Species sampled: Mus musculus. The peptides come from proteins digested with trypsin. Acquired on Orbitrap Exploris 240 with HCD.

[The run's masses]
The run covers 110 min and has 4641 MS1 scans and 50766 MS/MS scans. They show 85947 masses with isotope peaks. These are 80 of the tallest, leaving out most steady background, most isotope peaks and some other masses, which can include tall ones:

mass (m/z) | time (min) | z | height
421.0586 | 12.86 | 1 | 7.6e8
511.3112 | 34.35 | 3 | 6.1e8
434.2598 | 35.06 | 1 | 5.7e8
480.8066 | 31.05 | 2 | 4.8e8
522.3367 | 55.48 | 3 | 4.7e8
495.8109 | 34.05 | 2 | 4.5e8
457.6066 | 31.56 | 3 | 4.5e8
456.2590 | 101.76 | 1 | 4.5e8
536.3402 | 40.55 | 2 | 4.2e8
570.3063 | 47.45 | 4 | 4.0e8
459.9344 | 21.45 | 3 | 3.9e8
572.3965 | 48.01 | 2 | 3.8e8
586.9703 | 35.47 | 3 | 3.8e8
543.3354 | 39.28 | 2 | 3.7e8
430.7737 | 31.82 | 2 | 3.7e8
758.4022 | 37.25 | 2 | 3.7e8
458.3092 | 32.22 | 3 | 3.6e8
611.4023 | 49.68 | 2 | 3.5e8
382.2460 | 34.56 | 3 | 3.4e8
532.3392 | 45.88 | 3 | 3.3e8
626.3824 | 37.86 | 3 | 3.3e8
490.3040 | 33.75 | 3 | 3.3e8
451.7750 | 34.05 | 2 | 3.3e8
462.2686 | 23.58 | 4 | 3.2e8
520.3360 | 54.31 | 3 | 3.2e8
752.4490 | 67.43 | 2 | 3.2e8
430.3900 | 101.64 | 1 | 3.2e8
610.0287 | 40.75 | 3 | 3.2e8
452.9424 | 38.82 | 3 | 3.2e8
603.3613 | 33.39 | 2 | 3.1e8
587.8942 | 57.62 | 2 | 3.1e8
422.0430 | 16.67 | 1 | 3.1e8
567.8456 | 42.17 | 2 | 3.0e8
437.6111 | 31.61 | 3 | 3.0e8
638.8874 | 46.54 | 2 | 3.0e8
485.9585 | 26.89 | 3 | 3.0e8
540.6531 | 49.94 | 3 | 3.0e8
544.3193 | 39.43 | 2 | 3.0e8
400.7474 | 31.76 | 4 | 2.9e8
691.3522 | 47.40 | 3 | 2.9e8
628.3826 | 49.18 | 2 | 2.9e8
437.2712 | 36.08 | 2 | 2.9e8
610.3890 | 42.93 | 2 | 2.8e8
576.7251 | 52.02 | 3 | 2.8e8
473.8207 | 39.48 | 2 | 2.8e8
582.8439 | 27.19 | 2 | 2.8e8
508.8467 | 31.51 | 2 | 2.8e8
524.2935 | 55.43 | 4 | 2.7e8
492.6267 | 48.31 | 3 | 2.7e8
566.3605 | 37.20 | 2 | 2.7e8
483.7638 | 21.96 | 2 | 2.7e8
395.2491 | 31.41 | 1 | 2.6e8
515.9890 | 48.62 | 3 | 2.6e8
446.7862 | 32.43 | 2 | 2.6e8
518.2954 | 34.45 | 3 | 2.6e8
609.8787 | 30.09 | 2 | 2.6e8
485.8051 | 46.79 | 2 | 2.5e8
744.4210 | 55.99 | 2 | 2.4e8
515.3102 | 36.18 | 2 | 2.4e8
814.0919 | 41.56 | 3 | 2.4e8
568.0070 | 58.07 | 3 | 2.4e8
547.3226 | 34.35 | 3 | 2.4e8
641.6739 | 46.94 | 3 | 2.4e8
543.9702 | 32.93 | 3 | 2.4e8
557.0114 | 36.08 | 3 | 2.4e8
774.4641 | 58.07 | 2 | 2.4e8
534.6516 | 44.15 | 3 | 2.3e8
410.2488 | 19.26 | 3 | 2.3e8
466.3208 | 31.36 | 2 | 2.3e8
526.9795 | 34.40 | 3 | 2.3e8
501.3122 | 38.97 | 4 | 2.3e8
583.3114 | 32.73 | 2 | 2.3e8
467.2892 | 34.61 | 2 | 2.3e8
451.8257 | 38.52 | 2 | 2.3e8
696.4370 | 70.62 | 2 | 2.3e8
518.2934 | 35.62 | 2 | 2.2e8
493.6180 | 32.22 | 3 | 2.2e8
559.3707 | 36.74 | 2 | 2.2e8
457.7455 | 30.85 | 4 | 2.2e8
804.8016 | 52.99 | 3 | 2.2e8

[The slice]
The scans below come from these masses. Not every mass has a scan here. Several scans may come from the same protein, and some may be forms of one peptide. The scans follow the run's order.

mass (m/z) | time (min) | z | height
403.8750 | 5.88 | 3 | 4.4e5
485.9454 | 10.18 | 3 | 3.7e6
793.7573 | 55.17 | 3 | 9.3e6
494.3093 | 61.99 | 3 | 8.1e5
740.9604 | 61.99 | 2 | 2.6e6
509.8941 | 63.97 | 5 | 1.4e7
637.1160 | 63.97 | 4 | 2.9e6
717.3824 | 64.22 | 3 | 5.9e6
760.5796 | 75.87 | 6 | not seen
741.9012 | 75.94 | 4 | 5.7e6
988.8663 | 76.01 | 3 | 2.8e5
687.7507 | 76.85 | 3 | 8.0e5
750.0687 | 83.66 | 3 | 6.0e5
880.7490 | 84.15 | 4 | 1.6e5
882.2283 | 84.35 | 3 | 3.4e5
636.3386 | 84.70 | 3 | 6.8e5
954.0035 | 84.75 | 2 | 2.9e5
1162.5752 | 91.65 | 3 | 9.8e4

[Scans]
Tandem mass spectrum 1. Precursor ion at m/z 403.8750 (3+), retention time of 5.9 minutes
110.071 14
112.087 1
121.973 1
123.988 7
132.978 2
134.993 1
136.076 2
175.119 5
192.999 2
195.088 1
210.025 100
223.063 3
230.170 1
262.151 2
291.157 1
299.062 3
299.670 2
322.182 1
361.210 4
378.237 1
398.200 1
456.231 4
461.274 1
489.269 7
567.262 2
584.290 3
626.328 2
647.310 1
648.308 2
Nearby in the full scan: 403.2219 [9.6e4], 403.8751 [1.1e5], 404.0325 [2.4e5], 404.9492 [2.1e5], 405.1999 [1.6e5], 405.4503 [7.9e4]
Interpreted peaks: 175.12 is y1; 262.15 is y2; 456.23 is y4; 584.29 is y5; 361.21 is b1; 489.27 is b2; 626.33 is b3; 567.26 is y5-NH3; 461.27 is a2; 398.20 is precursor-NH3^3+; 110.07 is imm(H); 112.09 is imm(R-NH3); 230.17 is intact tag
Proposed sequence: (tmt)-MQHQGHSR 0.99

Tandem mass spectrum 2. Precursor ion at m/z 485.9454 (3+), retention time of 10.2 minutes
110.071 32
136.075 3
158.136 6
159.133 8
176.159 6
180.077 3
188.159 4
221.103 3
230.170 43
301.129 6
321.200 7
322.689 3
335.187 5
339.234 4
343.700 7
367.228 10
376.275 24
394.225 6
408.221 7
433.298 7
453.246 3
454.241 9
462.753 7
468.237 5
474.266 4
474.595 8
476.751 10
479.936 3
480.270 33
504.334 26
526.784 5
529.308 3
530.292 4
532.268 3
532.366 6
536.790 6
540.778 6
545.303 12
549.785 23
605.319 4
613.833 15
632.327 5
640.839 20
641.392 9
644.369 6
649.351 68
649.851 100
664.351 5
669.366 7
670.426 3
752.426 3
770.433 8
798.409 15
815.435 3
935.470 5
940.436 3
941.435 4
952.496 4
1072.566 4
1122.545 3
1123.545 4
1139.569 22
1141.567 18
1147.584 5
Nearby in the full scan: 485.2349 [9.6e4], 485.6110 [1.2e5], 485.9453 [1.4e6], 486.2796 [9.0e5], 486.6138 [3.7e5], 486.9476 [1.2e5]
Interpreted peaks: 376.28 is y1; 504.33 is y2; 641.39 is y3; 321.20 is y3^2+; 770.43 is y4; 545.30 is y6^2+; 367.23 is b1; 530.29 is b2; 343.70 is b3^2+; 815.44 is b4; 408.22 is b4^2+; 952.50 is b5; 476.75 is b5^2+; 540.78 is b6^2+; 752.43 is y4-H2O; 1072.57 is y6-NH3; 536.79 is y6-NH3^2+; 669.37 is b3-NH3; 335.19 is b3-NH3^2+; 798.41 is b4-NH3; 935.47 is b5-NH3; 468.24 is b5-NH3^2+; 532.27 is b6-NH3^2+; 339.23 is a1; 480.27 is precursor-NH3^3+; 110.07 is imm(H); 136.08 is imm(Y); 230.17 is intact tag
Proposed sequence: (tmt)-HYREHQK(tmt) 0.99

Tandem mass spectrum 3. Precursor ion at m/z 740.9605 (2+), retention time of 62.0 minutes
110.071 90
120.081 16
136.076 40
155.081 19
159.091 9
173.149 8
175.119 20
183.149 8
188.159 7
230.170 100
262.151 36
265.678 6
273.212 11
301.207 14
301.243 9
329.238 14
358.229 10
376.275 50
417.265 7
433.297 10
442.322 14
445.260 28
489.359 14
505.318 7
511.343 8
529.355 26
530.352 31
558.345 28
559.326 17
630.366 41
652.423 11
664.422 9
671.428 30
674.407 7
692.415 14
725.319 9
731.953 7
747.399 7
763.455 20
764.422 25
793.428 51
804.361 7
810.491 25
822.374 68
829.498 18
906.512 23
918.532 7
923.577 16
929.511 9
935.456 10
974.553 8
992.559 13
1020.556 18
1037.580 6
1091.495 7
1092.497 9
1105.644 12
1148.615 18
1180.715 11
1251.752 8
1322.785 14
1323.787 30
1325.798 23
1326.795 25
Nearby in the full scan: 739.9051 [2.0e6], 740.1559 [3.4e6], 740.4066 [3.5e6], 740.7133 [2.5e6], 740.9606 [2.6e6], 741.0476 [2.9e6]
Interpreted peaks: 376.28 is y1; 489.36 is y2; 652.42 is y3; 810.49 is y5; 923.58 is y6; 1180.72 is y9; 301.21 is b1; 358.23 is b2; 445.26 is b3; 558.35 is b4; 671.43 is b5; 829.50 is b7; 992.56 is b8; 1105.64 is b9; 974.55 is b8-H2O; 273.21 is a1; 417.27 is a3; 530.35 is a4; 731.95 is precursor-H2O^2+; 136.08 is imm(Y); 230.17 is intact tag
Proposed sequence: (tmt)-AGSILASYLK(tmt) 0.99
Looks chimeric with: (tmt)-SLEAYLNQHLPGFGSDSR, charge 3, m/z 740.71; its peaks: 175.12 is y1; 262.15 is y2; 559.33 is b3; 630.37 is b4; 725.32 is y7; 793.43 is b5; 822.37 is y8; 906.51 is b6; 935.46 is y9; 1020.56 is b7; 1148.62 is b8

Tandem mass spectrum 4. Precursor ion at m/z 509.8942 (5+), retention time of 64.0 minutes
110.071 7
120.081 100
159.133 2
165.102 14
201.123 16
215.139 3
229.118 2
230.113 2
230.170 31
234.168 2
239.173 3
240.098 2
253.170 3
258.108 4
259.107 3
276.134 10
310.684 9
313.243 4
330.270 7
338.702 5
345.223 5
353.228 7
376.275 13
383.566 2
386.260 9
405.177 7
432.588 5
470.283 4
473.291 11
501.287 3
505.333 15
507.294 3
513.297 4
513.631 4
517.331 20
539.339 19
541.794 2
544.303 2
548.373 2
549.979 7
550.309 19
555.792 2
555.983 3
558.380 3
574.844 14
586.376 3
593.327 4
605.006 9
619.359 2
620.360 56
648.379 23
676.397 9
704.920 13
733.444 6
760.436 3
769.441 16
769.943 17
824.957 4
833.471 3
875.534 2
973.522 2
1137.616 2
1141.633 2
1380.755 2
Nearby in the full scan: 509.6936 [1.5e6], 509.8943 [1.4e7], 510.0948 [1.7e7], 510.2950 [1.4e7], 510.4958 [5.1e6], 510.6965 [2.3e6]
Interpreted peaks: 376.28 is y1; 539.34 is y2; 676.40 is y3; 338.70 is y3^2+; 517.33 is y4^2+; 345.22 is y4^3+; 574.84 is y5^2+; 383.57 is y5^3+; 648.38 is y6^2+; 432.59 is y6^3+; 704.92 is y7^2+; 470.28 is y7^3+; 769.44 is y8^2+; 513.30 is y8^3+; 833.47 is y9^2+; 555.98 is y9^3+; 605.01 is y10^3+; 505.33 is b2; 253.17 is b2^2+; 620.36 is b3; 310.68 is b3^2+; 733.44 is b4; 1137.62 is b7; 760.44 is y8-H2O^2+; 824.96 is y9-NH3^2+; 201.12 is internal DI-CO; 229.12 is internal DI; 230.11 is internal QE-CO; 240.10 is internal QE-H2O; 258.11 is internal QE; 276.13 is internal FQ; 405.18 is internal FQE; 473.29 is internal K(tmt)D; 586.38 is internal K(tmt)DI; 110.07 is imm(H); 120.08 is imm(F); 230.17 is intact tag; 513.63 is y8^3+ isotope; 769.94 is y8^2+ isotope
Proposed sequence: FK(tmt)DIFQEIFDK(tmt)HYK(tmt) 0.99

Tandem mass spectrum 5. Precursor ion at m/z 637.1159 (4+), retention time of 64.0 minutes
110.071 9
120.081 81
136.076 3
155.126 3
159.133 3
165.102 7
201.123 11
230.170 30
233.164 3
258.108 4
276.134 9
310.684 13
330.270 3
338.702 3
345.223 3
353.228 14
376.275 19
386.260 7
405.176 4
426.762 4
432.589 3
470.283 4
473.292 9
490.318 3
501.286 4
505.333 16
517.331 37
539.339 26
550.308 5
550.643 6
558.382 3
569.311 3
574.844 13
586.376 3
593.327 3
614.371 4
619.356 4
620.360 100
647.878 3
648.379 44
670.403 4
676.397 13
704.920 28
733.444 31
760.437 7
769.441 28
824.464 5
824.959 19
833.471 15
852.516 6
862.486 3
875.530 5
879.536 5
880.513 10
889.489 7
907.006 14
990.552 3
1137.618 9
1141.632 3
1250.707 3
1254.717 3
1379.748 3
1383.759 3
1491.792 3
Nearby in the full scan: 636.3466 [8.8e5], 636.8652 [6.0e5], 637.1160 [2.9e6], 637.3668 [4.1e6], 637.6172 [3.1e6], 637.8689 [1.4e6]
The same neutral mass as scan 4, at another charge and at about the same time. The peaks in common include that scan's y4^3+, y5^2+, y6^2+, y6^3+, y7^2+, y7^3+, y8^2+ and y9^2+.
Interpreted peaks: 376.28 is y1; 539.34 is y2; 676.40 is y3; 338.70 is y3^2+; 517.33 is y4^2+; 345.22 is y4^3+; 574.84 is y5^2+; 648.38 is y6^2+; 432.59 is y6^3+; 704.92 is y7^2+; 470.28 is y7^3+; 769.44 is y8^2+; 833.47 is y9^2+; 907.01 is y10^2+; 505.33 is b2; 620.36 is b3; 310.68 is b3^2+; 733.44 is b4; 880.51 is b5; 1137.62 is b7; 569.31 is b7^2+; 1250.71 is b8; 760.44 is y8-H2O^2+; 824.46 is y9-H2O^2+; 824.96 is y9-NH3^2+; 990.55 is b6-H2O; 1379.75 is b9-H2O; 852.52 is a5; 258.11 is internal QE; 276.13 is internal FQ; 405.18 is internal FQE; 473.29 is internal K(tmt)D; 586.38 is internal K(tmt)DI; 110.07 is imm(H); 120.08 is imm(F); 136.08 is imm(Y); 230.17 is intact tag
Proposed sequence: FK(tmt)DIFQEIFDK(tmt)HYK(tmt) 0.99

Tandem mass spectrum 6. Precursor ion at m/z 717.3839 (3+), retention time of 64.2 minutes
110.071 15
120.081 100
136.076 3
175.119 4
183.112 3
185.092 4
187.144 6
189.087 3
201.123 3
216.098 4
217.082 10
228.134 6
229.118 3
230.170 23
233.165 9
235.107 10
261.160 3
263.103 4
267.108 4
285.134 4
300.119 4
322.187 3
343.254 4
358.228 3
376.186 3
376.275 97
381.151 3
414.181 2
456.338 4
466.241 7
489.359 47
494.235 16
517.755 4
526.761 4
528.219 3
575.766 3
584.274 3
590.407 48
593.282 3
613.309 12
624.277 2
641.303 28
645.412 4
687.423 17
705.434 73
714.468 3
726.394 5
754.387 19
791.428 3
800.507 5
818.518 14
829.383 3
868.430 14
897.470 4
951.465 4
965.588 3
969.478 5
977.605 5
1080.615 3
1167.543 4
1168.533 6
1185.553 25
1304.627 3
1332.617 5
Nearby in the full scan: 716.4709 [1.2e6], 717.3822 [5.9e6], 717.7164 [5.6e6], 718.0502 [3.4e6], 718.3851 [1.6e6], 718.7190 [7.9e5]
Interpreted peaks: 376.28 is y1; 489.36 is y2; 590.41 is y3; 705.43 is y4; 818.52 is y5; 965.59 is y6; 1080.62 is y7; 228.13 is b2; 494.24 is b4; 641.30 is b5; 754.39 is b6; 868.43 is b7; 969.48 is b8; 1185.55 is b10; 593.28 is b10^2+; 1332.62 is b11; 687.42 is y4-H2O; 800.51 is y5-H2O; 624.28 is b5-NH3; 951.47 is b8-H2O; 526.76 is b9-H2O^2+; 1167.54 is b10-H2O; 1168.53 is b10-NH3; 584.27 is b10-H2O^2+; 466.24 is a4; 613.31 is a5; 726.39 is a6; 1304.63 is a11; 189.09 is internal TD-CO; 201.12 is internal LD-CO; 216.10 is internal NT; 217.08 is internal TD; 229.12 is internal LD; 233.17 is internal FL-CO; 235.11 is internal DF-CO; 261.16 is internal FL; 263.10 is internal DF; 267.11 is internal EH; 285.13 is internal HF; 376.19 is internal DFL; 381.15 is internal NEH; 528.22 is internal NEHF; 110.07 is imm(H); 120.08 is imm(F); 230.17 is intact tag
Proposed sequence: LNEHFLNTTDFLDTIK(tmt) 0.99

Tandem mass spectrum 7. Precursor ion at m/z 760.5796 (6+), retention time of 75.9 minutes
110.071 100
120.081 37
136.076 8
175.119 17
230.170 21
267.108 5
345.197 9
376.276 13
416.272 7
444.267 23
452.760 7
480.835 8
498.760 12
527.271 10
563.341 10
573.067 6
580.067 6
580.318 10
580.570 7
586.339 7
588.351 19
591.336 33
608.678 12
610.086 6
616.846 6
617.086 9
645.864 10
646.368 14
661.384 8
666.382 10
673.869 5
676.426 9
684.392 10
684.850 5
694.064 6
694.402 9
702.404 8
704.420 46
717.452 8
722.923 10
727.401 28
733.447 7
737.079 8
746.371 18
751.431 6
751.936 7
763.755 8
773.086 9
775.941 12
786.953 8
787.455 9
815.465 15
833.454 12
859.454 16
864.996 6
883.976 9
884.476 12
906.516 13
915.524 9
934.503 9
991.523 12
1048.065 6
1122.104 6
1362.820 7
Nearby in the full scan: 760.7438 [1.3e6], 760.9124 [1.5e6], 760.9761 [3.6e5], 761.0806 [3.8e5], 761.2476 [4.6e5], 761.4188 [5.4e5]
Interpreted peaks: 175.12 is y1; 588.35 is y8^2+; 645.86 is y9^2+; 702.40 is y10^2+; 775.94 is y11^2+; 833.45 is y12^2+; 883.98 is y13^2+; 934.50 is y14^2+; 991.52 is y15^2+; 1048.07 is y16^2+; 345.20 is b1; 586.34 is b4; 746.37 is b5; 859.45 is b6; 498.76 is b7^2+; 527.27 is b8^2+; 608.68 is b13^3+; 646.37 is b14^3+; 684.39 is b15^3+; 727.40 is b16^3+; 773.09 is b17^3+; 267.11 is internal EH; 110.07 is imm(H); 120.08 is imm(F); 230.17 is intact tag; 884.48 is y13^2+ isotope
Proposed sequence: (tmt)-DLAGC(cam)IHGLSNVK(tmt)LNEHFLNTTDFLDTIK(tmt)SNLDR 0.99

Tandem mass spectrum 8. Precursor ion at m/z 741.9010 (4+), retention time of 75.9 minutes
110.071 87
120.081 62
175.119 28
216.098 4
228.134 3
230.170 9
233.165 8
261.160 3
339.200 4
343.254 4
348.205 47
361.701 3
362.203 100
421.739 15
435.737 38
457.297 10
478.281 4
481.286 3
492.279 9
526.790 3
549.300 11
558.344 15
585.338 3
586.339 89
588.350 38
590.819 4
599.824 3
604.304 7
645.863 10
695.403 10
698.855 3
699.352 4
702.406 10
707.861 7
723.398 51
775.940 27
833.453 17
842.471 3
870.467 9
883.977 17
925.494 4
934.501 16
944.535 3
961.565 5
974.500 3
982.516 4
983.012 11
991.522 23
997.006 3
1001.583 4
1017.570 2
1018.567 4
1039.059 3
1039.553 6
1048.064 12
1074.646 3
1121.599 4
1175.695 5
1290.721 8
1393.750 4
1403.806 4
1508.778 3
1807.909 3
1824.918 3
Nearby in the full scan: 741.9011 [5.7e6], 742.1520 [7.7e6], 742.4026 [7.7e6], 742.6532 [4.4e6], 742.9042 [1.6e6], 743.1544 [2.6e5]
Relative to scan 7, the neutral mass is about 1593.86 Da lighter. Shared peaks include scan 7's y9^2+, y10^2+, y11^2+, y12^2+, y13^2+, y14^2+, y15^2+ and y16^2+.
Interpreted peaks: 175.12 is y1; 604.30 is y5; 961.57 is y6; 481.29 is y6^2+; 1074.65 is y7; 1175.70 is y8; 588.35 is y8^2+; 1290.72 is y9; 645.86 is y9^2+; 1403.81 is y10; 702.41 is y10^2+; 775.94 is y11^2+; 833.45 is y12^2+; 883.98 is y13^2+; 934.50 is y14^2+; 991.52 is y15^2+; 1048.06 is y16^2+; 1121.60 is y17^2+; 343.25 is b1; 457.30 is b2; 586.34 is b3; 723.40 is b4; 362.20 is b4^2+; 870.47 is b5; 435.74 is b5^2+; 492.28 is b6^2+; 549.30 is b7^2+; 599.82 is b8^2+; 707.86 is b10^2+; 944.54 is y6-NH3; 925.49 is y14-H2O^2+; 982.52 is y15-H2O^2+; 983.01 is y15-NH3^2+; 1039.06 is y16-H2O^2+; 1039.55 is y16-NH3^2+; 590.82 is b8-H2O^2+; 698.86 is b10-H2O^2+; 699.35 is b10-NH3^2+; 558.34 is a3; 695.40 is a4; 842.47 is a5; 216.10 is internal NT; 228.13 is internal LN; 233.17 is internal FL-CO; 261.16 is internal FL; 110.07 is imm(H); 120.08 is imm(F); 230.17 is intact tag
Proposed sequence: (tmt)-LNEHFLNTTDFLDTIK(tmt)SNLDR 0.99

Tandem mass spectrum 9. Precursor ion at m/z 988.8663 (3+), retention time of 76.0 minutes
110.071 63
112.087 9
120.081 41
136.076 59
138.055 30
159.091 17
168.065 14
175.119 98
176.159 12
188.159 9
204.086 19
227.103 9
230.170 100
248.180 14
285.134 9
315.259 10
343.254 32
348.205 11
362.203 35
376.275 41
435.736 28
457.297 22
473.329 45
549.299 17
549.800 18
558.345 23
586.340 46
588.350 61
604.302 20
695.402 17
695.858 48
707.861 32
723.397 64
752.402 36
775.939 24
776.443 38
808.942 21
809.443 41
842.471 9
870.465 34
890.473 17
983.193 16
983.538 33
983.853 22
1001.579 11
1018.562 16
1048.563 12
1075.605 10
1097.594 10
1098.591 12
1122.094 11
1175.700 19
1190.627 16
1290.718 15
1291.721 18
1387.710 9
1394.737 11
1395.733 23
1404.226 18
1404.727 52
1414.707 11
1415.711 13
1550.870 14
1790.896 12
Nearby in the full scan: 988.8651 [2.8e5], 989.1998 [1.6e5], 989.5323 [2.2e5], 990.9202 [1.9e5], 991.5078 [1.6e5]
The same neutral mass as scan 8, at another charge and at about the same time. The peaks in common include that scan's b7^2+, b10^2+, y1, y5, y8, y8^2+, y9 and y11^2+.
Interpreted peaks: 175.12 is y1; 604.30 is y5; 1175.70 is y8; 588.35 is y8^2+; 1290.72 is y9; 1550.87 is y11; 775.94 is y11^2+; 343.25 is b1; 457.30 is b2; 586.34 is b3; 723.40 is b4; 362.20 is b4^2+; 870.47 is b5; 435.74 is b5^2+; 1097.59 is b7; 549.30 is b7^2+; 1414.71 is b10; 707.86 is b10^2+; 1395.73 is b20^2+; 315.26 is a1; 558.35 is a3; 695.40 is a4; 842.47 is a5; 983.19 is precursor-NH3^3+; 285.13 is internal HF; 110.07 is imm(H); 112.09 is imm(R-NH3); 120.08 is imm(F); 230.17 is intact tag; 549.80 is b7^2+ isotope; 776.44 is y11^2+ isotope; 1098.59 is b7 isotope; 1291.72 is y9 isotope; 1415.71 is b10 isotope
Proposed sequence: (tmt)-LNEHFLNTTDFLDTIK(tmt)SNLDR 0.99

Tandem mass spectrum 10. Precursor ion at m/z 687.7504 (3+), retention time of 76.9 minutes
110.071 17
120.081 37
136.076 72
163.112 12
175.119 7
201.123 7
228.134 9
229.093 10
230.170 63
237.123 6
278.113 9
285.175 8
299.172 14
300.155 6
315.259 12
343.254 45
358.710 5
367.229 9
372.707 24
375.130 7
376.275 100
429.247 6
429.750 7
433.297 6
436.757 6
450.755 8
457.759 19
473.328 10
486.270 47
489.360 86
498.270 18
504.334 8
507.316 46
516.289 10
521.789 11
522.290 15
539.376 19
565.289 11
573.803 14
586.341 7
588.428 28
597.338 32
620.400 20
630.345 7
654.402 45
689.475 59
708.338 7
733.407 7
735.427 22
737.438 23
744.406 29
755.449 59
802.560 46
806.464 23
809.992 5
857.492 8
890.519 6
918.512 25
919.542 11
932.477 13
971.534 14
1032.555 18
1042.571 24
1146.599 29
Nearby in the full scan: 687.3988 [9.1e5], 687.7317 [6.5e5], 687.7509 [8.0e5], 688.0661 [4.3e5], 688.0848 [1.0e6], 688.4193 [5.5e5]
Interpreted peaks: 376.28 is y1; 489.36 is y2; 588.43 is y3; 689.48 is y4; 802.56 is y5; 343.25 is b1; 539.38 is b3; 654.40 is b4; 755.45 is b5; 918.51 is b6; 1032.56 is b7; 1146.60 is b8; 737.44 is b5-H2O; 315.26 is a1; 890.52 is a6; 201.12 is internal TV; 228.13 is internal NI; 229.09 is internal NN; 278.11 is internal YN; 136.08 is imm(Y); 230.17 is intact tag
Proposed sequence: (tmt)-IPVDTYNNILTVLK(tmt) 0.99
Looks chimeric with: (tmt)-HMVFLGGAVLADIMK(tmt), charge 3, m/z 687.40; its peaks: 498.27 is b2; 507.32 is y2; 597.34 is b3; 620.40 is y3; 735.43 is y4; 744.41 is b4; 806.46 is y5; 857.49 is b5; 919.54 is y6; 971.53 is b7; 1042.57 is b8

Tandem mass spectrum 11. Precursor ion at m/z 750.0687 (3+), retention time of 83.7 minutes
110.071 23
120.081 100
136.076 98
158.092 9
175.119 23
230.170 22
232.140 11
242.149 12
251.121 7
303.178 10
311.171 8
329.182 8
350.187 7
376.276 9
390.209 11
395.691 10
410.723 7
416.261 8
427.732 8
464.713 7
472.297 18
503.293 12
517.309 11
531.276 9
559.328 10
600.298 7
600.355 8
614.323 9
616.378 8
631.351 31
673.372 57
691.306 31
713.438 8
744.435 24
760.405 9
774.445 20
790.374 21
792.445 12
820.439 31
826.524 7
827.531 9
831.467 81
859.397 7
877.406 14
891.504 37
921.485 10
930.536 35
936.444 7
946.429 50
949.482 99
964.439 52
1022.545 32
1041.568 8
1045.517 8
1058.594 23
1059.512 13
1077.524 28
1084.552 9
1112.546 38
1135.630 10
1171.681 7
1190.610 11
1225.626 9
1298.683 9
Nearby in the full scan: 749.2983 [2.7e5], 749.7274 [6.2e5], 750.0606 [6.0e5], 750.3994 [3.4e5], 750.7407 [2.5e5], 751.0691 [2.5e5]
Interpreted peaks: 175.12 is y1; 390.21 is y4; 503.29 is y5; 616.38 is y6; 774.45 is y8; 831.47 is y9; 930.54 is y10; 1058.59 is y11; 1171.68 is y12; 531.28 is b2; 691.31 is b3; 790.37 is b4; 877.41 is b5; 964.44 is b6; 1077.52 is b7; 1190.61 is b8; 158.09 is y1-NH3; 1041.57 is y11-NH3; 859.40 is b5-H2O; 946.43 is b6-H2O; 1059.51 is b7-H2O; 936.44 is a6; 329.18 is internal GGTI; 230.17 is intact tag
Proposed sequence: (tmt)-WDC(cam)VSSILQVGGTIIGSAR 0.99

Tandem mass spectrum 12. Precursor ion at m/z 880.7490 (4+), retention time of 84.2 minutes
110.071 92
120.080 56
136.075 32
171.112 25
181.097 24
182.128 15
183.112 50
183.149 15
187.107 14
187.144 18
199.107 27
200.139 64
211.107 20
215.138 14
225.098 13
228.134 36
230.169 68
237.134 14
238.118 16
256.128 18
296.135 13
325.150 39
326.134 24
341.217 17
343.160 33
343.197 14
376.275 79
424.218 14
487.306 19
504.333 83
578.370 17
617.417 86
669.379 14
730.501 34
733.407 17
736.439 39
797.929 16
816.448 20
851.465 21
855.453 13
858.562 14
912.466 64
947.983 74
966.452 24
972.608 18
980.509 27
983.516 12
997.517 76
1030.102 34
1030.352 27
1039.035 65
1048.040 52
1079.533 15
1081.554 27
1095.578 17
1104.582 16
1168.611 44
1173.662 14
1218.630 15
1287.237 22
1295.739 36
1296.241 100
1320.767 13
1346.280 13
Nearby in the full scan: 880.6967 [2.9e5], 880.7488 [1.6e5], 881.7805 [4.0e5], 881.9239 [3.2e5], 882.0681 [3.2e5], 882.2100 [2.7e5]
Interpreted peaks: 376.28 is y1; 504.33 is y2; 617.42 is y3; 730.50 is y4; 858.56 is y5; 972.61 is y6; 669.38 is b3; 816.45 is b4; 733.41 is b7^2+; 797.93 is b8^2+; 912.47 is b10^2+; 947.98 is b11^2+; 997.52 is b12^2+; 1048.04 is b13^2+; 1104.58 is b14^2+; 1168.61 is b15^2+; 487.31 is y2-NH3; 1039.04 is b13-H2O^2+; 1095.58 is b14-H2O^2+; 171.11 is internal AV; 187.14 is internal TI-CO; 200.14 is internal QV-CO; 215.14 is internal TI; 228.13 is internal QV; 341.22 is internal IQV; 343.20 is internal TIQ; 120.08 is imm(F); 136.08 is imm(Y); 230.17 is intact tag
Proposed sequence: (tmt)-YIYFYEK(tmt)ENDAVTIQVLNQLIQK(tmt) 0.99

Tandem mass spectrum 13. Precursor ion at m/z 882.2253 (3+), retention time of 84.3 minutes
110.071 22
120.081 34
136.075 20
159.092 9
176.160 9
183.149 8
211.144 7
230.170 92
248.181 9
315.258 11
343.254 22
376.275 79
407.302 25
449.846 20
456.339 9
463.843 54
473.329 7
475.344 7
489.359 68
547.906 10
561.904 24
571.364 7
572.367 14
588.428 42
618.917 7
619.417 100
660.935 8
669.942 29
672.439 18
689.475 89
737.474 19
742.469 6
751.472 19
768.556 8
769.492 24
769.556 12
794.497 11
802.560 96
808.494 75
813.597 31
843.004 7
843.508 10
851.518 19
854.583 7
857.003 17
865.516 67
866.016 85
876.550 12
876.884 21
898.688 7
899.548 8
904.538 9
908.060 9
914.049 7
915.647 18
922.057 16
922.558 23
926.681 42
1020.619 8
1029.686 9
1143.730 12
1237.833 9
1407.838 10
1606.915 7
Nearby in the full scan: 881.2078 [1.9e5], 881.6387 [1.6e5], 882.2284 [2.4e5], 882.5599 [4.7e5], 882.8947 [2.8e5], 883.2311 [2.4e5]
Relative to scan 10, the neutral mass is about 583.42 Da heavier. Shared peaks include scan 10's b1, y1, y2, y3, y4 and y5. Moved by the same mass: scan 10's b4 to 1237.83 (b7 here).
Interpreted peaks: 376.28 is y1; 489.36 is y2; 588.43 is y3; 689.48 is y4; 802.56 is y5; 915.65 is y6; 1029.69 is y7; 1143.73 is y8; 572.37 is y8^2+; 1407.84 is y10; 343.25 is b1; 456.34 is b2; 813.60 is b3; 407.30 is b3^2+; 926.68 is b4; 463.84 is b4^2+; 561.90 is b6^2+; 1237.83 is b7; 619.42 is b7^2+; 669.94 is b8^2+; 751.47 is b9^2+; 808.49 is b10^2+; 865.52 is b11^2+; 922.06 is b12^2+; 660.94 is b8-H2O^2+; 742.47 is b9-H2O^2+; 857.00 is b11-NH3^2+; 1020.62 is b14-NH3^2+; 315.26 is a1; 898.69 is a4; 876.55 is precursor-NH3^3+; 183.15 is internal IP-CO; 211.14 is internal IP; 136.08 is imm(Y); 230.17 is intact tag; 866.02 is b11^2+ isotope; 876.88 is precursor-NH3^3+ isotope; 922.56 is b12^2+ isotope
Proposed sequence: (tmt)-LLK(tmt)IPVDTYNNILTVLK(tmt) 0.99

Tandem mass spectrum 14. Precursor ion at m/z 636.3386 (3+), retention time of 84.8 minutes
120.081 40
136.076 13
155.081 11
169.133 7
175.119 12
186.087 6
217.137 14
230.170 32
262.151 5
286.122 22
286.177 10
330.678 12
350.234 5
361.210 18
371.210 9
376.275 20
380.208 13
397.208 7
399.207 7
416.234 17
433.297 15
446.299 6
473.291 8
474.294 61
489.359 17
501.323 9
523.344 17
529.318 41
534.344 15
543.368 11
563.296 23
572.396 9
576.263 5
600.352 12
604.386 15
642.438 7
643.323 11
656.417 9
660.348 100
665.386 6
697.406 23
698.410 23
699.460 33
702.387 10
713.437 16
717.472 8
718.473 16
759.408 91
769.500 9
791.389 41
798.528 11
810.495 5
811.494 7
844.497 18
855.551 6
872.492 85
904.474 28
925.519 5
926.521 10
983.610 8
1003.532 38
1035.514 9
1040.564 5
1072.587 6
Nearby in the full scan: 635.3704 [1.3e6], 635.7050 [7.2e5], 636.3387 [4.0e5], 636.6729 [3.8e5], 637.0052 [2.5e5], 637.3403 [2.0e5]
Interpreted peaks: 175.12 is y1; 262.15 is y2; 563.30 is y5; 660.35 is y6; 330.68 is y6^2+; 791.39 is y7; 904.47 is y8; 1035.51 is y9; 361.21 is b1; 474.29 is b2; 702.39 is b4; 759.41 is b5; 872.49 is b6; 1003.53 is b7; 643.32 is y6-NH3; 446.30 is a2; 844.50 is a6; 155.08 is internal PG; 286.12 is internal PMG; 399.21 is internal LPMG; 230.17 is intact tag
Proposed sequence: (tmt)-MLPMGLMIMPGMISR 0.99

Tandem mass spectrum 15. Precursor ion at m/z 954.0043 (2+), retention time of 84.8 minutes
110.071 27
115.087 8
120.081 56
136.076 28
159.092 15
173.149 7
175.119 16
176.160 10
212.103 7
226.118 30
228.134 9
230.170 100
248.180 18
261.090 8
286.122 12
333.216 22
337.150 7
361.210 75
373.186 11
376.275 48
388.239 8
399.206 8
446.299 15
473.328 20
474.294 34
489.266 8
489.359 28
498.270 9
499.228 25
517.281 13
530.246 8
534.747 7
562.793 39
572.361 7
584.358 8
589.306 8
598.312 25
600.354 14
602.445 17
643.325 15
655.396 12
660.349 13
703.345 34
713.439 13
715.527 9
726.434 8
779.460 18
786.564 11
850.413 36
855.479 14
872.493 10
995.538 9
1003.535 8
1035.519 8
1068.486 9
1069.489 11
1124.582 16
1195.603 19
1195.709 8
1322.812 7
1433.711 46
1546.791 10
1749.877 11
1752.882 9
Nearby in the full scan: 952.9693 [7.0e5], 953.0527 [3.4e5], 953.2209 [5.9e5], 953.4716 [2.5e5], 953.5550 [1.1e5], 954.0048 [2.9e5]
The same neutral mass as scan 14, in a different charge state and at about the same time. The peaks in common include that scan's b1, b2, b6, b7, y1, y6 and y9.
Interpreted peaks: 175.12 is y1; 660.35 is y6; 1035.52 is y9; 1433.71 is y13; 1546.79 is y14; 361.21 is b1; 474.29 is b2; 872.49 is b6; 1003.54 is b7; 643.33 is y6-NH3; 333.22 is a1; 446.30 is a2; 286.12 is internal PMG; 399.21 is internal LPMG; 530.25 is internal PMGLM; 230.17 is intact tag
Proposed sequence: (tmt)-MLPMGLMIMPGMISR 0.90

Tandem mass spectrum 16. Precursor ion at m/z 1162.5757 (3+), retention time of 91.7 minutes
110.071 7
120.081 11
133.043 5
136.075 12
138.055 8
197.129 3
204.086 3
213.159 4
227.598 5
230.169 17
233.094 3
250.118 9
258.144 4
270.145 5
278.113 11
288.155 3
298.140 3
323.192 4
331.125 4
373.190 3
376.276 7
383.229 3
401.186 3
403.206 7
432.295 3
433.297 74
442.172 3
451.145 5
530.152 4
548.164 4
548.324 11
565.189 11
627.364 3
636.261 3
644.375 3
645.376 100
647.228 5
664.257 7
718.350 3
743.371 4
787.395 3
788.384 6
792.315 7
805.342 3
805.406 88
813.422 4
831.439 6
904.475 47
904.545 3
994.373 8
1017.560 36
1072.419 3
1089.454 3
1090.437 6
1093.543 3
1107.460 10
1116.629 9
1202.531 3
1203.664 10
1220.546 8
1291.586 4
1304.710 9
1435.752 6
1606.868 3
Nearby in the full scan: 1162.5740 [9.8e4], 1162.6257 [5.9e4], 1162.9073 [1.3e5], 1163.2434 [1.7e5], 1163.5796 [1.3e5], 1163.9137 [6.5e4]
Interpreted peaks: 376.28 is y1; 433.30 is y2; 548.32 is y3; 645.38 is y4; 323.19 is y4^2+; 805.41 is y5; 403.21 is y5^2+; 904.48 is y6; 1017.56 is y7; 1116.63 is y8; 1203.66 is y9; 1304.71 is y10; 1435.75 is y11; 278.11 is b2; 565.19 is b5; 664.26 is b6; 792.32 is b7; 994.37 is b9; 1107.46 is b10; 1220.55 is b11; 1291.59 is b12; 627.36 is y4-H2O; 787.40 is y5-H2O; 788.38 is y5-NH3; 548.16 is b5-NH3; 647.23 is b6-NH3; 1089.45 is b10-H2O; 1090.44 is b10-NH3; 1202.53 is b11-H2O; 250.12 is a2; 636.26 is a6; 213.16 is internal VL; 233.09 is internal MT; 258.14 is internal GSL; 270.15 is internal TSV-H2O; 288.16 is internal TSV; 331.13 is internal QSD; 373.19 is internal LVC(cam); 451.15 is internal YDGD; 120.08 is imm(F); 133.04 is imm(C(cam)); 136.08 is imm(Y); 230.17 is intact tag
Proposed sequence: NYDGDVQSDILAQGFGSLGLMTSVLVC(cam)PDGK(tmt) 0.99

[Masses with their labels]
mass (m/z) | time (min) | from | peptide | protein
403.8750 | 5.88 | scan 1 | (tmt)-MQHQGHSR | Vps35
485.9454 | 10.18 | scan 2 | (tmt)-HYREHQK(tmt) | Idh2
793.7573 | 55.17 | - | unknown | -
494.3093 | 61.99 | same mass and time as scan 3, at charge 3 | (tmt)-AGSILASYLK(tmt) | Slc5a10
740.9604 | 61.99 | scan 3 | (tmt)-AGSILASYLK(tmt) | Slc5a10
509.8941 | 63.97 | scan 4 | FK(tmt)DIFQEIFDK(tmt)HYK(tmt) | Idh2
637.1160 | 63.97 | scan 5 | FK(tmt)DIFQEIFDK(tmt)HYK(tmt) | Idh2
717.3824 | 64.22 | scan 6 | LNEHFLNTTDFLDTIK(tmt) | Idh2
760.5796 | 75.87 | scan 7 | (tmt)-DLAGC(cam)IHGLSNVK(tmt)LNEHFLNTTDFLDTIK(tmt)SNLDR | Idh2
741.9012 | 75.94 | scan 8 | (tmt)-LNEHFLNTTDFLDTIK(tmt)SNLDR | Idh2
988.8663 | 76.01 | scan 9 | (tmt)-LNEHFLNTTDFLDTIK(tmt)SNLDR | Idh2
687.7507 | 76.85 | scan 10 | (tmt)-IPVDTYNNILTVLK(tmt) | Vps35
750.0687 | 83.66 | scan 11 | (tmt)-WDC(cam)VSSILQVGGTIIGSAR | Pfkp
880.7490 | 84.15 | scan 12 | (tmt)-YIYFYEK(tmt)ENDAVTIQVLNQLIQK(tmt) | Vps35
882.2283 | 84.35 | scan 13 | (tmt)-LLK(tmt)IPVDTYNNILTVLK(tmt) | Vps35
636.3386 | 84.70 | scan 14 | (tmt)-MLPMGLMIMPGMISR | Slc5a10
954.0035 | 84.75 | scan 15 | (tmt)-MLPMGLMIMPGMISR | Slc5a10
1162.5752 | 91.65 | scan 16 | NYDGDVQSDILAQGFGSLGLMTSVLVC(cam)PDGK(tmt) | Idh2

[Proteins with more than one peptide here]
- Scans 1, 10, 12 and 13: 4 peptides of Vacuolar protein sorting-associated protein 35 (Vps35, Q9EQH3). These scans cover residues 197-204, 401-417 and 727-749 of its 796 residues.
- Scans 2, 4, 5, 6, 7, 8, 9 and 16: 6 peptides of Isocitrate dehydrogenase [NADP], mitochondrial (Idh2, P54071). These scans cover residues 262-275, 310-340, 354-360 and 414-447 of its 452 residues.
- Scans 3, 14 and 15: 2 peptides of Sodium/mannose cotransporter SLC5A10 (Slc5a10, Q5SWY8). These scans cover residues 299-323 of its 596 residues.